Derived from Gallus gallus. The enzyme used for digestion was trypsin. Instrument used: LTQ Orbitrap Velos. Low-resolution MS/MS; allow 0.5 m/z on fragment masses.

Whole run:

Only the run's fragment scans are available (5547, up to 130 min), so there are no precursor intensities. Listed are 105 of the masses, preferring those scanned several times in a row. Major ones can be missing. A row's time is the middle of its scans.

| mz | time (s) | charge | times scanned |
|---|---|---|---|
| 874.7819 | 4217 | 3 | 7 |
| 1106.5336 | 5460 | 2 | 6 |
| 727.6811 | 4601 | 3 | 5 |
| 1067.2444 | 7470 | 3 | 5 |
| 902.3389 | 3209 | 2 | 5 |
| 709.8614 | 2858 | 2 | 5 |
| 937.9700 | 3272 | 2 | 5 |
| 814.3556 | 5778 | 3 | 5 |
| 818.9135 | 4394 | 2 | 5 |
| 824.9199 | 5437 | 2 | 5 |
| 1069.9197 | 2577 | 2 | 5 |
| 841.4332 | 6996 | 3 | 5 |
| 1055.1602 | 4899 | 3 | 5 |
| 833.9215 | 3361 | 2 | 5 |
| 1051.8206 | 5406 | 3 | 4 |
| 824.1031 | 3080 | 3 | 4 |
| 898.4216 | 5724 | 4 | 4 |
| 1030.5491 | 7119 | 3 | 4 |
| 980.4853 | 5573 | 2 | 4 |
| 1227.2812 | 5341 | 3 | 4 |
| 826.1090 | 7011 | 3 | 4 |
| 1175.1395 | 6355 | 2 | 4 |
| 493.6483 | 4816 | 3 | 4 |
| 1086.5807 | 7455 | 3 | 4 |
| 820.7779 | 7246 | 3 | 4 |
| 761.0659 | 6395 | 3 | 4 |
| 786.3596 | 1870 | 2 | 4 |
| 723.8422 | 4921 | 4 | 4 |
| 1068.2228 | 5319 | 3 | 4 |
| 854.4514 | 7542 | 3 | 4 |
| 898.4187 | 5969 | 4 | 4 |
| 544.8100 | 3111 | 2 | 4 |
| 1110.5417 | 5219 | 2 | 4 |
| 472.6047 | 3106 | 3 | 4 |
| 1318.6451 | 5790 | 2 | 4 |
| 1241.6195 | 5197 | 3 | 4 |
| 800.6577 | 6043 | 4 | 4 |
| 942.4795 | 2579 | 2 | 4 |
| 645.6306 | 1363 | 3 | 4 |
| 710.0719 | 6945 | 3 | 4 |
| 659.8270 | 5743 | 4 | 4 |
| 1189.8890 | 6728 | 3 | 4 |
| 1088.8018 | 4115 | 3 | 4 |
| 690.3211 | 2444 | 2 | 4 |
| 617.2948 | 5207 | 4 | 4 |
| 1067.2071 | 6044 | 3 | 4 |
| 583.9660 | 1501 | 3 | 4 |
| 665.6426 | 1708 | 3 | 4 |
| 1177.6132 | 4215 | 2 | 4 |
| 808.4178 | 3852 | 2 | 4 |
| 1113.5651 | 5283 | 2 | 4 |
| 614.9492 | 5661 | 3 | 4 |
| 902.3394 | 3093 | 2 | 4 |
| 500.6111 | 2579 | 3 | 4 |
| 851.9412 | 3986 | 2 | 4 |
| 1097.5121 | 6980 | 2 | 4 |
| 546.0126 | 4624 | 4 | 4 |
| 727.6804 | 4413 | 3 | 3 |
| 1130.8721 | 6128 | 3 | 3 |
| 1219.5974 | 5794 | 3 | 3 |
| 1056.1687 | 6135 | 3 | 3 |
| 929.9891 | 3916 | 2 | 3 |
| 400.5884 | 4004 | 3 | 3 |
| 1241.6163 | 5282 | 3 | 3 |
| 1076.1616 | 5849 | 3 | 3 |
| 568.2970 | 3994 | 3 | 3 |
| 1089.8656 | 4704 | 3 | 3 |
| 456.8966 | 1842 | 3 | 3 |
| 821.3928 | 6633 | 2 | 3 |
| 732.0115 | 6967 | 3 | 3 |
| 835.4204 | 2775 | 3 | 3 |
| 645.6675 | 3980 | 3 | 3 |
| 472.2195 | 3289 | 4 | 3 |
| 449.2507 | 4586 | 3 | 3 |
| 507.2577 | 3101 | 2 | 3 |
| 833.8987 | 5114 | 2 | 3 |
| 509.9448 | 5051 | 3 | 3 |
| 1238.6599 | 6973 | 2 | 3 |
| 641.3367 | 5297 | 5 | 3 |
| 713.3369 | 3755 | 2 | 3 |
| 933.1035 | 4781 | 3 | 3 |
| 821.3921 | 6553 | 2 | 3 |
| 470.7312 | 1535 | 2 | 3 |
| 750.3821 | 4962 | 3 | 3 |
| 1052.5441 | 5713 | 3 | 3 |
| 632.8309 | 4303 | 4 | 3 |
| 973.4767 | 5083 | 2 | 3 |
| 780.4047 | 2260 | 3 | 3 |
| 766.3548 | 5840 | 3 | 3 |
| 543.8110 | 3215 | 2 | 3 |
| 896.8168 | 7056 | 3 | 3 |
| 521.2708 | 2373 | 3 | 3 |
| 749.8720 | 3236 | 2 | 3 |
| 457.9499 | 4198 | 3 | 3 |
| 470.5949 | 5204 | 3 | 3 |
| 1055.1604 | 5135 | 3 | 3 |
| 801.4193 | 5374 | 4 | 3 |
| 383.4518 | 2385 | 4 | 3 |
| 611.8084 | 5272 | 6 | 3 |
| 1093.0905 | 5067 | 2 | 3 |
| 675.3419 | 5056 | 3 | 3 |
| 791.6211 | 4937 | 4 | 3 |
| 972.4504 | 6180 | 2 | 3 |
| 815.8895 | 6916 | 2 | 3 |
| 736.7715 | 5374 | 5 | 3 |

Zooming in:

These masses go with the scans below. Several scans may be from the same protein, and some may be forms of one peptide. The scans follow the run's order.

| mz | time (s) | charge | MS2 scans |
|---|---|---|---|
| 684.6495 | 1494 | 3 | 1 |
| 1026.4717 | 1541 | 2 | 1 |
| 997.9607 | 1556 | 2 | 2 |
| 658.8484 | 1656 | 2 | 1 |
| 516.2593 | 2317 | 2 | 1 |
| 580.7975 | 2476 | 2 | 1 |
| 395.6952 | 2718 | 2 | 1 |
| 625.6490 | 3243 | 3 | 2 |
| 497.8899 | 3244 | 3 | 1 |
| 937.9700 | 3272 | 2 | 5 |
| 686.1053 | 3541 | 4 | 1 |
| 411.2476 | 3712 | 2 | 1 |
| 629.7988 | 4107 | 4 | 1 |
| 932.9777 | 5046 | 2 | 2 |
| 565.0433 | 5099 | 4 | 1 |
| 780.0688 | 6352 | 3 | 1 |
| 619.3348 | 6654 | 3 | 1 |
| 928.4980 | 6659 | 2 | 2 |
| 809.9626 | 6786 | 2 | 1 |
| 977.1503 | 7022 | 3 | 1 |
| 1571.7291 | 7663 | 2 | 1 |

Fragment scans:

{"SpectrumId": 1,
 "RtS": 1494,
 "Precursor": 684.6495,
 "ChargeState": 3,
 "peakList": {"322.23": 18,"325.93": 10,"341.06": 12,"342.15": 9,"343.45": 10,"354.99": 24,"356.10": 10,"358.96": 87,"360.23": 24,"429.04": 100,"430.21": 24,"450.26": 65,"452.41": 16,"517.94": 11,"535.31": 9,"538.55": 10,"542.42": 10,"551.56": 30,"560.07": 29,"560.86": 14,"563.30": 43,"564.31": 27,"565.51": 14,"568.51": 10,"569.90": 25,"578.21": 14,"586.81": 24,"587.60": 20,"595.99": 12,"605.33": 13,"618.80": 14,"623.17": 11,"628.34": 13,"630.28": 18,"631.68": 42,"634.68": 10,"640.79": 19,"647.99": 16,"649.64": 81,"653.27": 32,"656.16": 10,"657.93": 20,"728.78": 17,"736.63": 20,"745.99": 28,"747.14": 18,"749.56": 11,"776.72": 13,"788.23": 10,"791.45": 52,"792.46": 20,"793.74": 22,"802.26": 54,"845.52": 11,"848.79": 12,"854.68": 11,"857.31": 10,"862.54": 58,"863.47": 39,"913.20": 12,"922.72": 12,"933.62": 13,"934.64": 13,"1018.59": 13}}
Peptide call: SEK[+57.0215]SQGGGDDTAANNIQFR
Chance of being right: 0.15
Also possible: [+57.0215]-SEKSQGGGDDTAANNIQFR [0.15]; SEKSQGGGD[+57.0215]DTAANNIQFR [0.15]; SE[+57.0215]KSQGGGDDTAANNIQFR [0.10]; something unlisted [0.45]
Interpreted peaks (top candidate): y2 322.23, y3 450.26, y4 563.30, y6 791.45, y7 862.54, y8 933.62, y9++ 517.94, b8 788.23, b9++ 452.41, b12++ 595.99, b13++ 631.68, b16++ 802.26, y6 M+1 792.46, y7 M+1 863.47

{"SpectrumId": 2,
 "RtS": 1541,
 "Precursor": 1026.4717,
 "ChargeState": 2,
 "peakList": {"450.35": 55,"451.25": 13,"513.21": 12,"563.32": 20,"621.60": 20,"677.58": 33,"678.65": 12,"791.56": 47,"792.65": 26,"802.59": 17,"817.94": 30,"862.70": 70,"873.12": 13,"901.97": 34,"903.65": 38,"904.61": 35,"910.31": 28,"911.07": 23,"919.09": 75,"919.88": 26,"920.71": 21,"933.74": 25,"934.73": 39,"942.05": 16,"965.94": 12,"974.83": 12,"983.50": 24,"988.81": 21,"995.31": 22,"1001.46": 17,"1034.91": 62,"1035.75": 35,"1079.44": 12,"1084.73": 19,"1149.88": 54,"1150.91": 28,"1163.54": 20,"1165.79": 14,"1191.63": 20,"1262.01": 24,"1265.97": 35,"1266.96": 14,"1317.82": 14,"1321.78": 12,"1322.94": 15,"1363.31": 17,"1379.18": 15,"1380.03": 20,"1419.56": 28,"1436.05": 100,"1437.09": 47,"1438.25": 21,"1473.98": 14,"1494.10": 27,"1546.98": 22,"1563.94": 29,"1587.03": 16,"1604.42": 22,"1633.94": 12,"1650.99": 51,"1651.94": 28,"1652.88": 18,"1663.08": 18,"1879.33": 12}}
Peptide call: [+57.0215]-SEKSQGGGDDTAANNIQFR
Chance of being right: 0.40
Also possible: SEK[+57.0215]SQGGGDDTAANNIQFR [0.15]; SE[+57.0215]KSQGGGDDTAANNIQFR [0.10]; something unlisted [0.35]
Interpreted peaks (top candidate): y3 450.35, y4 563.32, y5 677.58, y6 791.56, y7 862.70, y8 933.74, y9 1034.91, y10 1149.88, y12 1321.78, y14 1436.05, y15 1563.94, y16 1650.99, b9 903.65, y15-NH3 1546.98, y16-NH3 1633.94, b10-NH3 1001.46, y3 M+1 451.25, y5 M+1 678.65, y6 M+1 792.65, y9 M+1 1035.75, y10 M+1 1150.91, y14 M+1 1437.09, y16 M+1 1651.94

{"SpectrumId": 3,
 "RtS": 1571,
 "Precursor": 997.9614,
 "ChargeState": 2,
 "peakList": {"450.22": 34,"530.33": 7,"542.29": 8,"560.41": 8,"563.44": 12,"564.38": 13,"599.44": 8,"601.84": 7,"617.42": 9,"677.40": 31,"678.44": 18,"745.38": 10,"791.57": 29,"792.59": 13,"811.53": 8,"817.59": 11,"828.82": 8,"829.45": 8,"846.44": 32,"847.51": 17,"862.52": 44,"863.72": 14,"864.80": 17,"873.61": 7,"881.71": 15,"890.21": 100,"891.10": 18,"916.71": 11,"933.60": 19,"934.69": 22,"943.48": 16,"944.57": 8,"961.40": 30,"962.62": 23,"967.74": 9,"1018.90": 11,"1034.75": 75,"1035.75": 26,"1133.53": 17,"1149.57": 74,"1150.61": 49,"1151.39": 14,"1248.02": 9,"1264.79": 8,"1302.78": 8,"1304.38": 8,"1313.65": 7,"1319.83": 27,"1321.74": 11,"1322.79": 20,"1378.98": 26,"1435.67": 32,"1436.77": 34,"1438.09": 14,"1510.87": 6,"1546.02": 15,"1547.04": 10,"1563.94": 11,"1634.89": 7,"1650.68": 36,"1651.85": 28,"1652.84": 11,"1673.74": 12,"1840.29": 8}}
Peptide call: SEKSQGGGDDTAANNIQFR
Chance of being right: 0.99
Also possible: none found
Interpreted peaks: y3 450.22, y4 563.44, y5 677.40, y6 791.57, y7 862.52, y8 933.60, y9 1034.75, y10 1149.57, y11 1264.79, y12 1321.74, y14 1435.67, y15 1563.94, y16 1650.68, y17++ 890.21, b5 560.41, b6 617.42, b9 846.44, b10 961.40, b12 1133.53, b17 1673.74, b5-H2O 542.29, b6-H2O 599.44, b9-NH3 829.45, b10-H2O 943.48, y6 M+1 792.59, b9 M+1 847.51, b10-H2O M+1 944.57, y9 M+1 1035.75, y10 M+1 1150.61, y14 M+1 1436.77, y16 M+1 1651.85

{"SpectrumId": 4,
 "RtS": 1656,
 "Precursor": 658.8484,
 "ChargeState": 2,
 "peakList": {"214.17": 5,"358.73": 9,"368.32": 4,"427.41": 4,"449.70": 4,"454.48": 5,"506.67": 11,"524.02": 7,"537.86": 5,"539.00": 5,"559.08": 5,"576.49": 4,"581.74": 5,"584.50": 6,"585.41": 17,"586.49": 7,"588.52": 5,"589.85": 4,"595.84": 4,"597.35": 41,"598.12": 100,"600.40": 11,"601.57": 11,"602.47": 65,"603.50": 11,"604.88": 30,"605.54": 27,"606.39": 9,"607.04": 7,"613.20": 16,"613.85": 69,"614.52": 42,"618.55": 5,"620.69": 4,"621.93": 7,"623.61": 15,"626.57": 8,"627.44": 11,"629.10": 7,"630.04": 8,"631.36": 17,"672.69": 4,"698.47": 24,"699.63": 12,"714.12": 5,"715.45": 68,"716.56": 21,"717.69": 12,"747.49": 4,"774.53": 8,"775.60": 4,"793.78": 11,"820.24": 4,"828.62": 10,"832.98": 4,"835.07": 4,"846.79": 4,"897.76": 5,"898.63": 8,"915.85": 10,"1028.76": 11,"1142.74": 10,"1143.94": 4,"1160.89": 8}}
Peptide call: RGSVAEDISINR
Chance of being right: 0.99
Also possible: none found
Interpreted peaks: y5 602.47, y11 1160.89, b2 214.17, b6 600.40, b7 715.45, b8 828.62, b10 1028.76, b11 1142.74, y5-H2O 584.50, y5-NH3 585.41, b5-NH3 454.48, b7-NH3 698.47, b9-NH3 898.63, y5-NH3 M+1 586.49, y5 M+1 603.50, b7-NH3 M+1 699.63, b7 M+1 716.56

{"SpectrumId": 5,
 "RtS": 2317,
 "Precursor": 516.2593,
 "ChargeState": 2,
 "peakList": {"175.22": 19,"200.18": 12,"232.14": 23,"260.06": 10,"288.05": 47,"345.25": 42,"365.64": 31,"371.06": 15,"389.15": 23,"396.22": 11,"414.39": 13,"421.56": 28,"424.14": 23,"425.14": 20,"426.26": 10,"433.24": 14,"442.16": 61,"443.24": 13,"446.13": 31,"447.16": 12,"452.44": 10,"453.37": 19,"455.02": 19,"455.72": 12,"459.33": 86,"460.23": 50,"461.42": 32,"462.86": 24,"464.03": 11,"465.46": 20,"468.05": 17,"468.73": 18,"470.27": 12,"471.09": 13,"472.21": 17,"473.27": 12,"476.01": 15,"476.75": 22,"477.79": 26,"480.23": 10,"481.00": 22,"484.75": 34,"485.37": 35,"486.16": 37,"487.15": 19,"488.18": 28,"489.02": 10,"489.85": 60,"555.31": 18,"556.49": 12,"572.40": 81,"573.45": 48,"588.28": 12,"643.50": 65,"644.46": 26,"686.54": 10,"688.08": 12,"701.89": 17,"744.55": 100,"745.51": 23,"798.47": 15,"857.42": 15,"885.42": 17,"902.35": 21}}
Peptide call: [+57.0215]-DDTALNGIR
Chance of being right: 0.45
Also possible: DD[+57.0215]TALNGIR [0.15]; D[+57.0215]DTALNGIR [0.15]; something unlisted [0.25]
Interpreted peaks (top candidate): y1 175.22, y3 345.25, y4 459.33, y5 572.40, y6 643.50, y7 744.55, b2 288.05, b3 389.15, b8 857.42, b3-H2O 371.06, a2 260.06, b5-H2O or y5-NH3 555.31, y6 M+1 644.46, y7 M+1 745.51

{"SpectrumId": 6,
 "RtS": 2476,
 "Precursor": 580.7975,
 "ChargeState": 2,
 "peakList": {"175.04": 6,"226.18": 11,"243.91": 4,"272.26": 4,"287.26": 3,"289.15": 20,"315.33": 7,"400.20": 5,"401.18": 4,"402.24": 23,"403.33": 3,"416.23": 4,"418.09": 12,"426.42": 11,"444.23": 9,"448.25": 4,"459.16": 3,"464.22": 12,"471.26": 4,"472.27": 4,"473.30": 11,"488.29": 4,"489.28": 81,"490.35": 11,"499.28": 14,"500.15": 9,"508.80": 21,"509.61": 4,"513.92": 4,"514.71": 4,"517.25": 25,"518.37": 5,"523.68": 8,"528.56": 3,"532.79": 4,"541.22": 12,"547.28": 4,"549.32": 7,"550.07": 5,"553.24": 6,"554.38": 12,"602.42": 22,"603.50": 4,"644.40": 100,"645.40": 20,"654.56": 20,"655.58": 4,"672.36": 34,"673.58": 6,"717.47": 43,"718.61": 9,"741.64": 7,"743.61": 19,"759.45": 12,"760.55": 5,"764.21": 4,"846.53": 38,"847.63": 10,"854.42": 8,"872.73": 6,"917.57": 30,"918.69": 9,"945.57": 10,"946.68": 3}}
Relative to scan 4, the neutral mass is about 156.10 Da lighter. Recurring here: scan 4's y5. Shifted by that mass: scan 4's b6 to 444.23 (b5 here), b8 to 672.36 (b7 here).
Peptide call: GSVAEDISINR
Chance of being right: 0.99
Also possible: none found
Interpreted peaks: y1 175.04, y2 289.15, y3 402.24, y4 489.28, y5 602.42, y6 717.47, y7 846.53, y8 917.57, y9++ 508.80, b4 315.33, b5 444.23, b7 672.36, b8 759.45, y2-NH3 272.26, y4-H2O 471.26, y4-NH3 472.27, b3-H2O 226.18, b6-H2O 541.22, b9-H2O 854.42, a4 287.26, a5 416.23, a7 644.40, y3 M+1 403.33, y4 M+1 490.35, y5 M+1 603.50, y6 M+1 718.61, b8 M+1 760.55, y7 M+1 847.63, y8 M+1 918.69

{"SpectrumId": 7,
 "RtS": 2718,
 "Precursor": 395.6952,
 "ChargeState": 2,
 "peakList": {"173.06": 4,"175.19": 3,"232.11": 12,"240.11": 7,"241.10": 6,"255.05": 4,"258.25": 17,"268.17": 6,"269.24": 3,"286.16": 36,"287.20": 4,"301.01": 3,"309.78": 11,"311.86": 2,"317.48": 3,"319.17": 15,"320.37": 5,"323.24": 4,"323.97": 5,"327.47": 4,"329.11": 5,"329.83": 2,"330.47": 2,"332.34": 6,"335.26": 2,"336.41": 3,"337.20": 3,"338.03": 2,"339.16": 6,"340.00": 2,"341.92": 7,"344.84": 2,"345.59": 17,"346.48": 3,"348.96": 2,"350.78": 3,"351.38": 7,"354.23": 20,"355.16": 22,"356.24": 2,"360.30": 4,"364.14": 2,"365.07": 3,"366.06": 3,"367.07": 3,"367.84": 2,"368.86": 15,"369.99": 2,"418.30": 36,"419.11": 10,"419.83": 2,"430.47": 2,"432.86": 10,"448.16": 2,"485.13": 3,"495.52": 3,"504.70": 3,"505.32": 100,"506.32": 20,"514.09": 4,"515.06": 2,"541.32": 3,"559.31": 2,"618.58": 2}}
Peptide call: DGLSWGR
Chance of being right: 0.99
Also possible: none found
Interpreted peaks: y1 175.19, y2 232.11, y3 418.30, y4 505.32, y5++ 309.78, b2 173.06, b3 286.16, b5 559.31, b3-H2O 268.17, b4-H2O 355.16, b5-H2O 541.32, a3 258.25, b4-H2O M+1 356.24, y3 M+1 419.11, y4 M+1 506.32

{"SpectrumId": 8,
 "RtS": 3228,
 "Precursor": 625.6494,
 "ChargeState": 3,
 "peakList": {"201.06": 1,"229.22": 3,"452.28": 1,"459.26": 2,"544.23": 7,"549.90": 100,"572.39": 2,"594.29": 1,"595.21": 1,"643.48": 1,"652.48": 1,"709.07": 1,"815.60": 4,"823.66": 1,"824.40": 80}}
Peptide call: VEPSQFGRDDTALNGIR
Chance of being right: 0.90
Also possible: none found
Interpreted peaks: y15++ 824.40, y15+++ 549.90, b2 229.22, y15-NH3+++ 544.23

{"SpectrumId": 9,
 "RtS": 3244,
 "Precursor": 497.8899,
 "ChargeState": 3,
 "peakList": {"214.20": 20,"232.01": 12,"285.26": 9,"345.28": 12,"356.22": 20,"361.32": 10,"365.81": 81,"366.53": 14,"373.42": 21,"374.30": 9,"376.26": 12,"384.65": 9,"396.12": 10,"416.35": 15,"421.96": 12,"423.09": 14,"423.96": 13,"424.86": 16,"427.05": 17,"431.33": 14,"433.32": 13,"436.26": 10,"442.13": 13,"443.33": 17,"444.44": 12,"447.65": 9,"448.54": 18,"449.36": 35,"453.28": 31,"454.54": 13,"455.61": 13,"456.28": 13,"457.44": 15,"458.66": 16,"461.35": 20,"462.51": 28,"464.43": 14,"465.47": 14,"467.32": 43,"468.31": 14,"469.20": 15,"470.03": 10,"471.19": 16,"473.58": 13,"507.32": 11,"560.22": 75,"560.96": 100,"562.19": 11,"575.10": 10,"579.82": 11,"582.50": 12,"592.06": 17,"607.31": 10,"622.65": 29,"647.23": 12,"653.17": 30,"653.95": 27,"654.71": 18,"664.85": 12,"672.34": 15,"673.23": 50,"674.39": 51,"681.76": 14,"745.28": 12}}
Peptide call: unidentified

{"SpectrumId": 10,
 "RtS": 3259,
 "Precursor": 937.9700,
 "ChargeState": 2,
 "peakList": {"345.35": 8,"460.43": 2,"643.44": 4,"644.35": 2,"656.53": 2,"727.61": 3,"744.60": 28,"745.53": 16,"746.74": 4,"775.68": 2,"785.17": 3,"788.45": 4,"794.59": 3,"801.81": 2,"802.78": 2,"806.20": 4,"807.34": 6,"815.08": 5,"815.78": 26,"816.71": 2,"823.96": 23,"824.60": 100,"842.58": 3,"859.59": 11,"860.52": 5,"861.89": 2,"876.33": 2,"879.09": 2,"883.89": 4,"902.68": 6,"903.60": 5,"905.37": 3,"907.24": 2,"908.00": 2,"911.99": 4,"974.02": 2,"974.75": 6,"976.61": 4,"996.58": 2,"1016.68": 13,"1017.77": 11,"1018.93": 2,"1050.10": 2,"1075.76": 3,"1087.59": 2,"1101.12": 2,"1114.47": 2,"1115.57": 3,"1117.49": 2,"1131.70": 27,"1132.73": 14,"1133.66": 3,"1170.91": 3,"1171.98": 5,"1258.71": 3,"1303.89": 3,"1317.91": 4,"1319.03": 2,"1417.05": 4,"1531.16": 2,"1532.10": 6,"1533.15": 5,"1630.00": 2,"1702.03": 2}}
Peptide call: VEPSQFGRDDTALNGIR
Chance of being right: 0.99
Also possible: none found
Interpreted peaks: y3 345.35, y7 744.60, y8 859.59, y9 974.75, y14++ 775.68, y15++ 823.96, b7 745.53, b9 1016.68, b10 1131.70, b12 1303.89, y8-NH3 842.58, y15-NH3 1630.00, y8 M+1 860.52, b10 M+1 1132.73

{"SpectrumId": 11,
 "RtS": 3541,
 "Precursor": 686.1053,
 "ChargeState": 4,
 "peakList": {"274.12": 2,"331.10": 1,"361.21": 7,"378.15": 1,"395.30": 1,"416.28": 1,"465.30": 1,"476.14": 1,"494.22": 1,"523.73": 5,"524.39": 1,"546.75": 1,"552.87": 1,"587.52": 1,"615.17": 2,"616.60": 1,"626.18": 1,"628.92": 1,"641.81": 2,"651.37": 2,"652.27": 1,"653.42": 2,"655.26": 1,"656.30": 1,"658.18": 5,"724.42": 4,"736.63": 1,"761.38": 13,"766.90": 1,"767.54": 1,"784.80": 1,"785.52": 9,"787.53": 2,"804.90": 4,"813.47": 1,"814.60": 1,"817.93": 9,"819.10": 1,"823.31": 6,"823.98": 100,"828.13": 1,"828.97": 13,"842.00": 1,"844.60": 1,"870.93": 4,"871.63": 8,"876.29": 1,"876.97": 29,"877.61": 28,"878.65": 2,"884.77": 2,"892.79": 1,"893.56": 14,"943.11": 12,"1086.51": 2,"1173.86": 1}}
Peptide call: IC[+57.0215]GLQTK[+57.0215]VESPQGLRDDTALNNVR
Chance of being right: 0.45
Also possible: [+57.0215]-IC[+57.0215]GLQTKVESPQGLRDDTALNNVR [0.15]; IC[+57.0215]GLQTKVE[+57.0215]SPQGLRDDTALNNVR [0.10]; something unlisted [0.30]
Interpreted peaks (top candidate): y14+++ 523.73, y19+++ 724.42, y23+++ 876.97, b9 1086.51, y23-H2O+++ 870.93

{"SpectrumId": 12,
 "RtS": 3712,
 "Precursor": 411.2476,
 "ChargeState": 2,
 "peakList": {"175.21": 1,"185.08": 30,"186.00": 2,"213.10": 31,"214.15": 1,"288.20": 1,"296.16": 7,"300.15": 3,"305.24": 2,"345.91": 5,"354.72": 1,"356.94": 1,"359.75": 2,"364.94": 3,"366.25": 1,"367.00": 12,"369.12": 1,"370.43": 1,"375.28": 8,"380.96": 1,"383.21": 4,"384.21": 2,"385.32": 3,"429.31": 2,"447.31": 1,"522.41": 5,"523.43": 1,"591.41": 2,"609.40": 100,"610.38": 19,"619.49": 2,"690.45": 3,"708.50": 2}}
Peptide call: LVSFSLR
Chance of being right: 0.99
Also possible: none found
Interpreted peaks: y3 375.28, y4 522.41, y5 609.40, b2 213.10, b3 300.15, y5-H2O 591.41, y6-H2O 690.45, y6-H2O++ 345.91, a2 185.08, y4 M+1 523.43, y5 M+1 610.38

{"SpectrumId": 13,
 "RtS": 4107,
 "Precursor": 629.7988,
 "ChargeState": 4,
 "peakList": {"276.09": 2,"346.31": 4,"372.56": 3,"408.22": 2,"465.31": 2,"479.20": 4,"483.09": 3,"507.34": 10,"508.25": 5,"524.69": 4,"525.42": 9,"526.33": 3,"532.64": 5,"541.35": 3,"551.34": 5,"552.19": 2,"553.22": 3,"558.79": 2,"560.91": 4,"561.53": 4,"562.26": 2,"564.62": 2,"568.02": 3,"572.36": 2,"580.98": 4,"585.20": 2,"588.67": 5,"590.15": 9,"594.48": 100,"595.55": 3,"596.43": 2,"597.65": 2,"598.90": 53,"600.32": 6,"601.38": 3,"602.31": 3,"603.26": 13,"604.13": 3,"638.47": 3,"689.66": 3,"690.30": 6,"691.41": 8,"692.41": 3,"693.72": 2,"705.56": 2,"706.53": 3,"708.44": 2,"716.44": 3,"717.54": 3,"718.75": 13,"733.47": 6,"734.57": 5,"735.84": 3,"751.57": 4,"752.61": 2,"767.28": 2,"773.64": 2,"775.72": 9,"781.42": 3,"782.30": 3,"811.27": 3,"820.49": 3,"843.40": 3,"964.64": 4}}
Peptide call: QFC[+57.0215]H[+15.9949]SGYANGFALKVEPSQFGR
Chance of being right: 0.70
Also possible: something unlisted [0.30]
Interpreted peaks: y4 507.34, y5 594.48, y6 691.41, y7 820.49, y13++ 718.75, y14++ 775.72, b2 276.09, b6 733.47, y4 M+1 508.25, y5 M+1 595.55, y6 M+1 692.41

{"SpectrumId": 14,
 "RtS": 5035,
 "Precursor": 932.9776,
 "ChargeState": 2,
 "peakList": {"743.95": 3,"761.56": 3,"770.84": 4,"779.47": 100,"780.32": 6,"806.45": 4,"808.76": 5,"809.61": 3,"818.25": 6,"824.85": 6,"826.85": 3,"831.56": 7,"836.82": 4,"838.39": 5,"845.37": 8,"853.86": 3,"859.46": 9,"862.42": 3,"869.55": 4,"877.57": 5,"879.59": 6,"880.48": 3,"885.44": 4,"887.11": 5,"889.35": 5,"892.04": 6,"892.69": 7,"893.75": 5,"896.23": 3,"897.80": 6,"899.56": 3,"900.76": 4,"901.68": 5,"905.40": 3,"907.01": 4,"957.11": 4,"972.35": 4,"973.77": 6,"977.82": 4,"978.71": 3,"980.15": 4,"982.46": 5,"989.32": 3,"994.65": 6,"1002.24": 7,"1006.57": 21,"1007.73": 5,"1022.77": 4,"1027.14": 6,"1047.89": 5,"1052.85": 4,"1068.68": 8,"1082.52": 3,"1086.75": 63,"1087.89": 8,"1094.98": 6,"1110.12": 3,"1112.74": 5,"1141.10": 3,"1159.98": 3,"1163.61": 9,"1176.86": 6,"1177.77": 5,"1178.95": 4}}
Peptide call: LVIESM[+15.9949]GINIPSQEYR
Chance of being right: 0.90
Also possible: none found
Interpreted peaks: y6 779.47, y7 892.69, y8 1006.57, b8 859.46, b10 1086.75, y6 M+1 780.32, y8 M+1 1007.73, b10 M+1 1087.89

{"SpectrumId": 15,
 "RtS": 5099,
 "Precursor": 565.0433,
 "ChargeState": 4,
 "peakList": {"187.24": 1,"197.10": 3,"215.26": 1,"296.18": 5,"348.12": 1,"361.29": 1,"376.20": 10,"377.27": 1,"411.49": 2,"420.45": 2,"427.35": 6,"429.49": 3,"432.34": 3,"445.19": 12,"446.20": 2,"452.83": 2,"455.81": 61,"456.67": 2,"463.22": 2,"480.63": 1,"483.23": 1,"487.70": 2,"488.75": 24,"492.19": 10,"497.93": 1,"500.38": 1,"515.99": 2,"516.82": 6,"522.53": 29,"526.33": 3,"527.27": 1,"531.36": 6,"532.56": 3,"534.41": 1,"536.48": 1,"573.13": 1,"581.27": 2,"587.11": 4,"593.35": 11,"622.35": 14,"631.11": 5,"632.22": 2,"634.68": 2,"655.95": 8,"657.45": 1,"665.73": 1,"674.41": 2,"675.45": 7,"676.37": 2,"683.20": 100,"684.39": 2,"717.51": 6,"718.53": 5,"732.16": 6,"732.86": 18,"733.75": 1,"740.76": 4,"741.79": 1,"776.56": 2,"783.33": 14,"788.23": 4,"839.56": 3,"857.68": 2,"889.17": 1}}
Peptide call: EYTSVITVPNGGHWGKWGIR
Chance of being right: 0.99
Also possible: none found
Interpreted peaks: y4 531.36, y12++ 683.20, y12+++ 455.81, y13++ 732.86, y13+++ 488.75, y14++ 783.33, y14+++ 522.53, y15++ 839.56, y16+++ 593.35, y17+++ 622.35, y18+++ 655.95, b11++ 581.27, b3-H2O 376.20, b6-H2O 675.45, b3-H2O M+1 377.27, b6-H2O M+1 676.37

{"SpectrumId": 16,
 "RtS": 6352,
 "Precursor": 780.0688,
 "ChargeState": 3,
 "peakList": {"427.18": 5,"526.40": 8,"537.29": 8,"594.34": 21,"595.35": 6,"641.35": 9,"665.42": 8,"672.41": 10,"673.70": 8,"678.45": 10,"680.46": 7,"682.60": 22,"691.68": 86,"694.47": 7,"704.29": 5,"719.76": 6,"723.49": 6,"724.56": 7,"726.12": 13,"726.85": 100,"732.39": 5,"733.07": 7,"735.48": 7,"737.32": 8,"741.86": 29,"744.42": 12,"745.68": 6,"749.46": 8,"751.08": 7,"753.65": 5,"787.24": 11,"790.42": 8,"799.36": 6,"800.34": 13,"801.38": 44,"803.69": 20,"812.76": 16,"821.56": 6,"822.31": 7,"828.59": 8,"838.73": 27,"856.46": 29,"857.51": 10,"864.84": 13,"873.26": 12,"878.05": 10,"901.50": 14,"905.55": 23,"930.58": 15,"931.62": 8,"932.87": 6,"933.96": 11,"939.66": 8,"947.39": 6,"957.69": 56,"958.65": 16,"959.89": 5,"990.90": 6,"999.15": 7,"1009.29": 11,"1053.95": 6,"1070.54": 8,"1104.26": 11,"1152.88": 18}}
Peptide call: KILTSDVSIPDVDVDFGTNFR
Chance of being right: 0.90
Also possible: none found
Interpreted peaks: y4 537.29, y5 594.34, y7 856.46, y9 1070.54, y12++ 691.68, b9 957.69, b14++ 741.86, b16++ 873.26, b17++ 901.50, b19++ 1009.29, y6-H2O 723.49, b5-NH3 526.40, b6-NH3 641.35, b9-H2O 939.66, y5 M+1 595.35, y7 M+1 857.51, b9 M+1 958.65

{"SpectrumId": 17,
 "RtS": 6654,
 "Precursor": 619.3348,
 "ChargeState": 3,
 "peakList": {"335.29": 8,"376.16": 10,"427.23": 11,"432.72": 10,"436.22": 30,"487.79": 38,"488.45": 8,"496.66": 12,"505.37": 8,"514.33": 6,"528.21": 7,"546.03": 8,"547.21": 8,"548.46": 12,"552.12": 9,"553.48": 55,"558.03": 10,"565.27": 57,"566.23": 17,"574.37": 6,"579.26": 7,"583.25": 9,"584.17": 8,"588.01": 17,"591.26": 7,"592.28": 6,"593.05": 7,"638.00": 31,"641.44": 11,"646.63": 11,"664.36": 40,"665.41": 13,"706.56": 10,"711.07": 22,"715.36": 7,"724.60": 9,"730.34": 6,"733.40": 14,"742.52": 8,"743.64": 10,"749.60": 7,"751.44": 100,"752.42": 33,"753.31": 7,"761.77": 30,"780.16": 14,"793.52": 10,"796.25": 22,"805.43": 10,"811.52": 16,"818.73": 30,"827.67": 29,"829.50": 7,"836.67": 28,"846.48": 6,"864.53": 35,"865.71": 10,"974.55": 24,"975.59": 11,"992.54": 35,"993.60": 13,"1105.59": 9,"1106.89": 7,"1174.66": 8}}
Peptide call: LALETLTSYLSVETSTK
Chance of being right: 0.99
Also possible: none found
Interpreted peaks: y3 335.29, y4 436.22, y5 565.27, y6 664.36, y7 751.44, y7++ 376.16, y8 864.53, y8++ 432.72, y9++ 514.33, y10++ 558.03, y13++ 715.36, y14++ 780.16, y15++ 836.67, b4 427.23, b5 528.21, b6 641.44, b7 742.52, b8 829.50, b9 992.54, b9++ 496.66, b10 1105.59, b10++ 553.48, b12++ 646.63, b13++ 711.07, y7-H2O 733.40, y9-H2O++ 505.37, y13-H2O++ 706.56, b8-H2O 811.52, b9-H2O 974.55, b9-H2O++ 487.79, b11-H2O 1174.66, b11-H2O++ 588.01, y5 M+1 566.23, y6 M+1 665.41, y7 M+1 752.42, y8 M+1 865.71, b9-H2O M+1 975.59, b9 M+1 993.60

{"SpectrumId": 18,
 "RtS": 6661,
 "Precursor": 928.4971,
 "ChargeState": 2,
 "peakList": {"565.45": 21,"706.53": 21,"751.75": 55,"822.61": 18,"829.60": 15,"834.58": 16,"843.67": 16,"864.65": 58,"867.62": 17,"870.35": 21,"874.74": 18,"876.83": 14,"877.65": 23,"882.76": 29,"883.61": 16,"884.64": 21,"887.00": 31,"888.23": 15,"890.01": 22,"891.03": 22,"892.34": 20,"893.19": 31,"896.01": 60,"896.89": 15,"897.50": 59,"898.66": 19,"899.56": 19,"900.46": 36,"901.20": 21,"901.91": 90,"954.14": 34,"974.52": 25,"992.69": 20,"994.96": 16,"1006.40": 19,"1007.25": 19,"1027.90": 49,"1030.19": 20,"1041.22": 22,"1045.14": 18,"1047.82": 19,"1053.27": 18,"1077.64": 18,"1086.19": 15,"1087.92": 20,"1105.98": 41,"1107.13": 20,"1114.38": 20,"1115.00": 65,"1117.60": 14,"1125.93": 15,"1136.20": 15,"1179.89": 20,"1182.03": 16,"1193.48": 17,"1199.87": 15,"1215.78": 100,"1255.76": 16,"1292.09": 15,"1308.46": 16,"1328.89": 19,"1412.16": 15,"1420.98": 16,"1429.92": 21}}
The same neutral mass as scan 17, at another charge and at about the same time. Recurring here: that scan's b8, b9, b10, y5, y7 and y8.
Peptide call: LALETLTSYLSVETSTK
Chance of being right: 0.99
Also possible: none found
Interpreted peaks: y5 565.45, y7 751.75, y8 864.65, y9 1027.90, y10 1115.00, y11 1215.78, y12 1328.89, y13 1429.92, b8 829.60, b9 992.69, b10 1105.98, b12 1292.09, b13 1420.98, b10-H2O 1087.92, b10 M+1 1107.13

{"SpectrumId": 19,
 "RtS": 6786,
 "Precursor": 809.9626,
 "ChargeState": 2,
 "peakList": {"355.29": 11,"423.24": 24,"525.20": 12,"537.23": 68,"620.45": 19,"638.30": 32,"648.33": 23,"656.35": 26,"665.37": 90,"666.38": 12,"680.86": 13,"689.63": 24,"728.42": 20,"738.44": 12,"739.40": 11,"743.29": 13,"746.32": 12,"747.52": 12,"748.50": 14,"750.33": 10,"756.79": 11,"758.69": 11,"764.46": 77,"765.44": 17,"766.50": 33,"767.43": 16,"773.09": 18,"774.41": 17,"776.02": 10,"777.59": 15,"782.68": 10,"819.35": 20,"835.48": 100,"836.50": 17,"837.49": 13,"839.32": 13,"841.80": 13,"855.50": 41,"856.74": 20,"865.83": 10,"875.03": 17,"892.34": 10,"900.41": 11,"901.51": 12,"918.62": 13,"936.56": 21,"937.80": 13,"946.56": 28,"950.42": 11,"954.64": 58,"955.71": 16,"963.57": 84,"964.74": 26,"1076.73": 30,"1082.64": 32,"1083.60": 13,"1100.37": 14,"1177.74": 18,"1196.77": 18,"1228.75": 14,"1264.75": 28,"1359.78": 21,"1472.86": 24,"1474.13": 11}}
Peptide call: GAILSTLQAVQNYLK
Chance of being right: 0.99
Also possible: none found
Interpreted peaks: y3 423.24, y4 537.23, y5 665.37, y6 764.46, y7 835.48, y8 963.57, y9 1076.73, y10 1177.74, y11 1264.75, y12++ 689.63, b4 355.29, b7 656.35, b9 855.50, b10 954.64, b11 1082.64, b12 1196.77, b13 1359.78, b14 1472.86, y5-NH3 648.33, y8-NH3 946.56, b8-H2O 766.50, b10-H2O 936.56, y5 M+1 666.38, y6 M+1 765.44, y7 M+1 836.50, b10 M+1 955.71, y8 M+1 964.74, b11 M+1 1083.60

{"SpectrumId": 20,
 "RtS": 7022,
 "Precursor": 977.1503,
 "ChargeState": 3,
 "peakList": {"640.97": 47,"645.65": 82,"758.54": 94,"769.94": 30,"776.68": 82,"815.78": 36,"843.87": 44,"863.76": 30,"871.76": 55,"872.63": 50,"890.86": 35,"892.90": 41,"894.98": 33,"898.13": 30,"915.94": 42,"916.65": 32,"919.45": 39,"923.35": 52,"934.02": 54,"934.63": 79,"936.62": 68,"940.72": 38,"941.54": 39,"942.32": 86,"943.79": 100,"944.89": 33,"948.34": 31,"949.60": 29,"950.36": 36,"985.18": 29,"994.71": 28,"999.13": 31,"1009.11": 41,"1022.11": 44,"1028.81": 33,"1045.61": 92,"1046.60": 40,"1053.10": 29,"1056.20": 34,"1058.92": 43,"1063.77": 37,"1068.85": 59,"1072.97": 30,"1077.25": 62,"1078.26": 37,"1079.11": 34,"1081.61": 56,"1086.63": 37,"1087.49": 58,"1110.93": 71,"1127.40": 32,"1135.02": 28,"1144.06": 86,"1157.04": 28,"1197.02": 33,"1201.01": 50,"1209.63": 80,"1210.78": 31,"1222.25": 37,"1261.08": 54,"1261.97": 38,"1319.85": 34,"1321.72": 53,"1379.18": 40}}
Peptide call: RYDDLLSAFQAEM[+15.9949]LNTSSLLDQLNR
Chance of being right: 0.99
Also possible: none found
Interpreted peaks: y5 645.65, y6 758.54, y7 871.76, y9 1045.61, b6 776.68, b8 934.63, b9 1081.61, b10 1209.63, b15++ 892.90, b19++ 1086.63, b21++ 1201.01, b20-NH3++ 1135.02, y9 M+1 1046.60, b10 M+1 1210.78

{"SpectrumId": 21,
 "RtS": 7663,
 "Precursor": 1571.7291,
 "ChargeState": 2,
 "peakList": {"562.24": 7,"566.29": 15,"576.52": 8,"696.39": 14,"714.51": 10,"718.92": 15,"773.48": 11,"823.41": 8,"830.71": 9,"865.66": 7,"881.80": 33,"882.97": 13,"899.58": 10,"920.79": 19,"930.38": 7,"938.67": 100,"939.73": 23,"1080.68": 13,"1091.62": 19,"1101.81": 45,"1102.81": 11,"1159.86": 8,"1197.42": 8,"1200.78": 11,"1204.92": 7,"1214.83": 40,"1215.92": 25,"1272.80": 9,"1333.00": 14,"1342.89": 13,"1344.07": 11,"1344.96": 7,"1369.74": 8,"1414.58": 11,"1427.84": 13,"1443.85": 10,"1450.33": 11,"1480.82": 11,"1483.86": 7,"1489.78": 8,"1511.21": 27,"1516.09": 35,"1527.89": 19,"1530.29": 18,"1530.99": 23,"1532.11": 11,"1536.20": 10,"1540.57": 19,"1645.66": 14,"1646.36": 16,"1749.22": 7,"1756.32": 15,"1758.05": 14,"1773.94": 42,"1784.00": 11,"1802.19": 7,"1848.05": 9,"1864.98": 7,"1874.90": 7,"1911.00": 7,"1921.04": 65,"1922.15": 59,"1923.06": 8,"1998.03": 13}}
Peptide call: FGLM[+15.9949]EDGVEDIFQDSTQLYGPAFPFFR
Chance of being right: 0.90
Also possible: none found
Interpreted peaks: y7 881.80, y8 938.67, y9 1101.81, y10 1214.83, y11 1342.89, y12 1443.85, y13 1530.99, y14++ 823.41, y15 1773.94, y16 1921.04, b8 865.66, b12 1369.74, y5-NH3 696.39, b5-H2O 576.52, b10-H2O 1091.62, b13-NH3 1480.82, b16-NH3 1784.00, b17-H2O 1911.00, y4 or a5 566.29, y7 M+1 882.97, y8 M+1 939.73, y9 M+1 1102.81, y10 M+1 1215.92, y11 M+1 1344.07, y13 M+1 1532.11, y16 M+1 1922.15

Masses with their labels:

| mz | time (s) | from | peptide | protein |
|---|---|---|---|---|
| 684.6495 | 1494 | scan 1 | SEK[+57.0215]SQGGGDDTAANNIQFR (only a guess) | VMO1, if the peptide is right |
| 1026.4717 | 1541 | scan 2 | [+57.0215]-SEKSQGGGDDTAANNIQFR (only a guess) | VMO1, if the peptide is right |
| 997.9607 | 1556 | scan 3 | SEKSQGGGDDTAANNIQFR | VMO1 |
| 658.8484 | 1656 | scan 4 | RGSVAEDISINR | APOB |
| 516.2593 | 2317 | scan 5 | [+57.0215]-DDTALNGIR (only a guess) | VMO1, if the peptide is right |
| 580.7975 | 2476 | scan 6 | GSVAEDISINR | APOB |
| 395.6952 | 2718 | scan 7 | DGLSWGR | VMO1 |
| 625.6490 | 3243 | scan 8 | VEPSQFGRDDTALNGIR | VMO1 |
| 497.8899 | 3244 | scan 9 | unlabelled | - |
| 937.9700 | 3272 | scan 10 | VEPSQFGRDDTALNGIR | VMO1 |
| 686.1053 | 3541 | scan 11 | IC[+57.0215]GLQTK[+57.0215]VESPQGLRDDTALNNVR (only a guess) | VMO1, if the peptide is right |
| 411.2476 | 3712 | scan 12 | LVSFSLR | VMO1 |
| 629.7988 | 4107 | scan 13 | QFC[+57.0215]H[+15.9949]SGYANGFALKVEPSQFGR (uncertain) | VMO1, if the peptide is right |
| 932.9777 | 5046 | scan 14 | LVIESM[+15.9949]GINIPSQEYR | APOB |
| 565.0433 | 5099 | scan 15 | EYTSVITVPNGGHWGKWGIR | VMO1 |
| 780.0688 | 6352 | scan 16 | KILTSDVSIPDVDVDFGTNFR | APOB |
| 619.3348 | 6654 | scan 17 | LALETLTSYLSVETSTK | APOB |
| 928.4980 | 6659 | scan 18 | LALETLTSYLSVETSTK | APOB |
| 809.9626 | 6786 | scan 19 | GAILSTLQAVQNYLK | APOB |
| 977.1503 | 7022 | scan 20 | RYDDLLSAFQAEM[+15.9949]LNTSSLLDQLNR | CLU |
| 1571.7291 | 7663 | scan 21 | FGLM[+15.9949]EDGVEDIFQDSTQLYGPAFPFFR | CLU |

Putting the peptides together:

- Scans 3, 7, 8, 10, 12 and 15: 5 peptides of Vitelline membrane outer layer protein 1 (VMO1, P41366). These scans cover residues 24-43, 58-74, 104-129 and 139-145 of its 183 residues. Scans 1, 2, 5, 11 and 13 may belong here too.
- Scans 4, 6, 14, 16, 17, 18 and 19: 6 peptides of Apolipoprotein B (APOB, A0A8V0XV56). These scans cover residues 188-199, 1050-1070, 1313-1328, 2077-2091 and 3474-3490 of its 4631 residues.
- Scans 20 and 21: 2 peptides of Clusterin (CLU, A0A8V0Y0J2). These scans cover residues 231-257 and 393-417 of its 503 residues.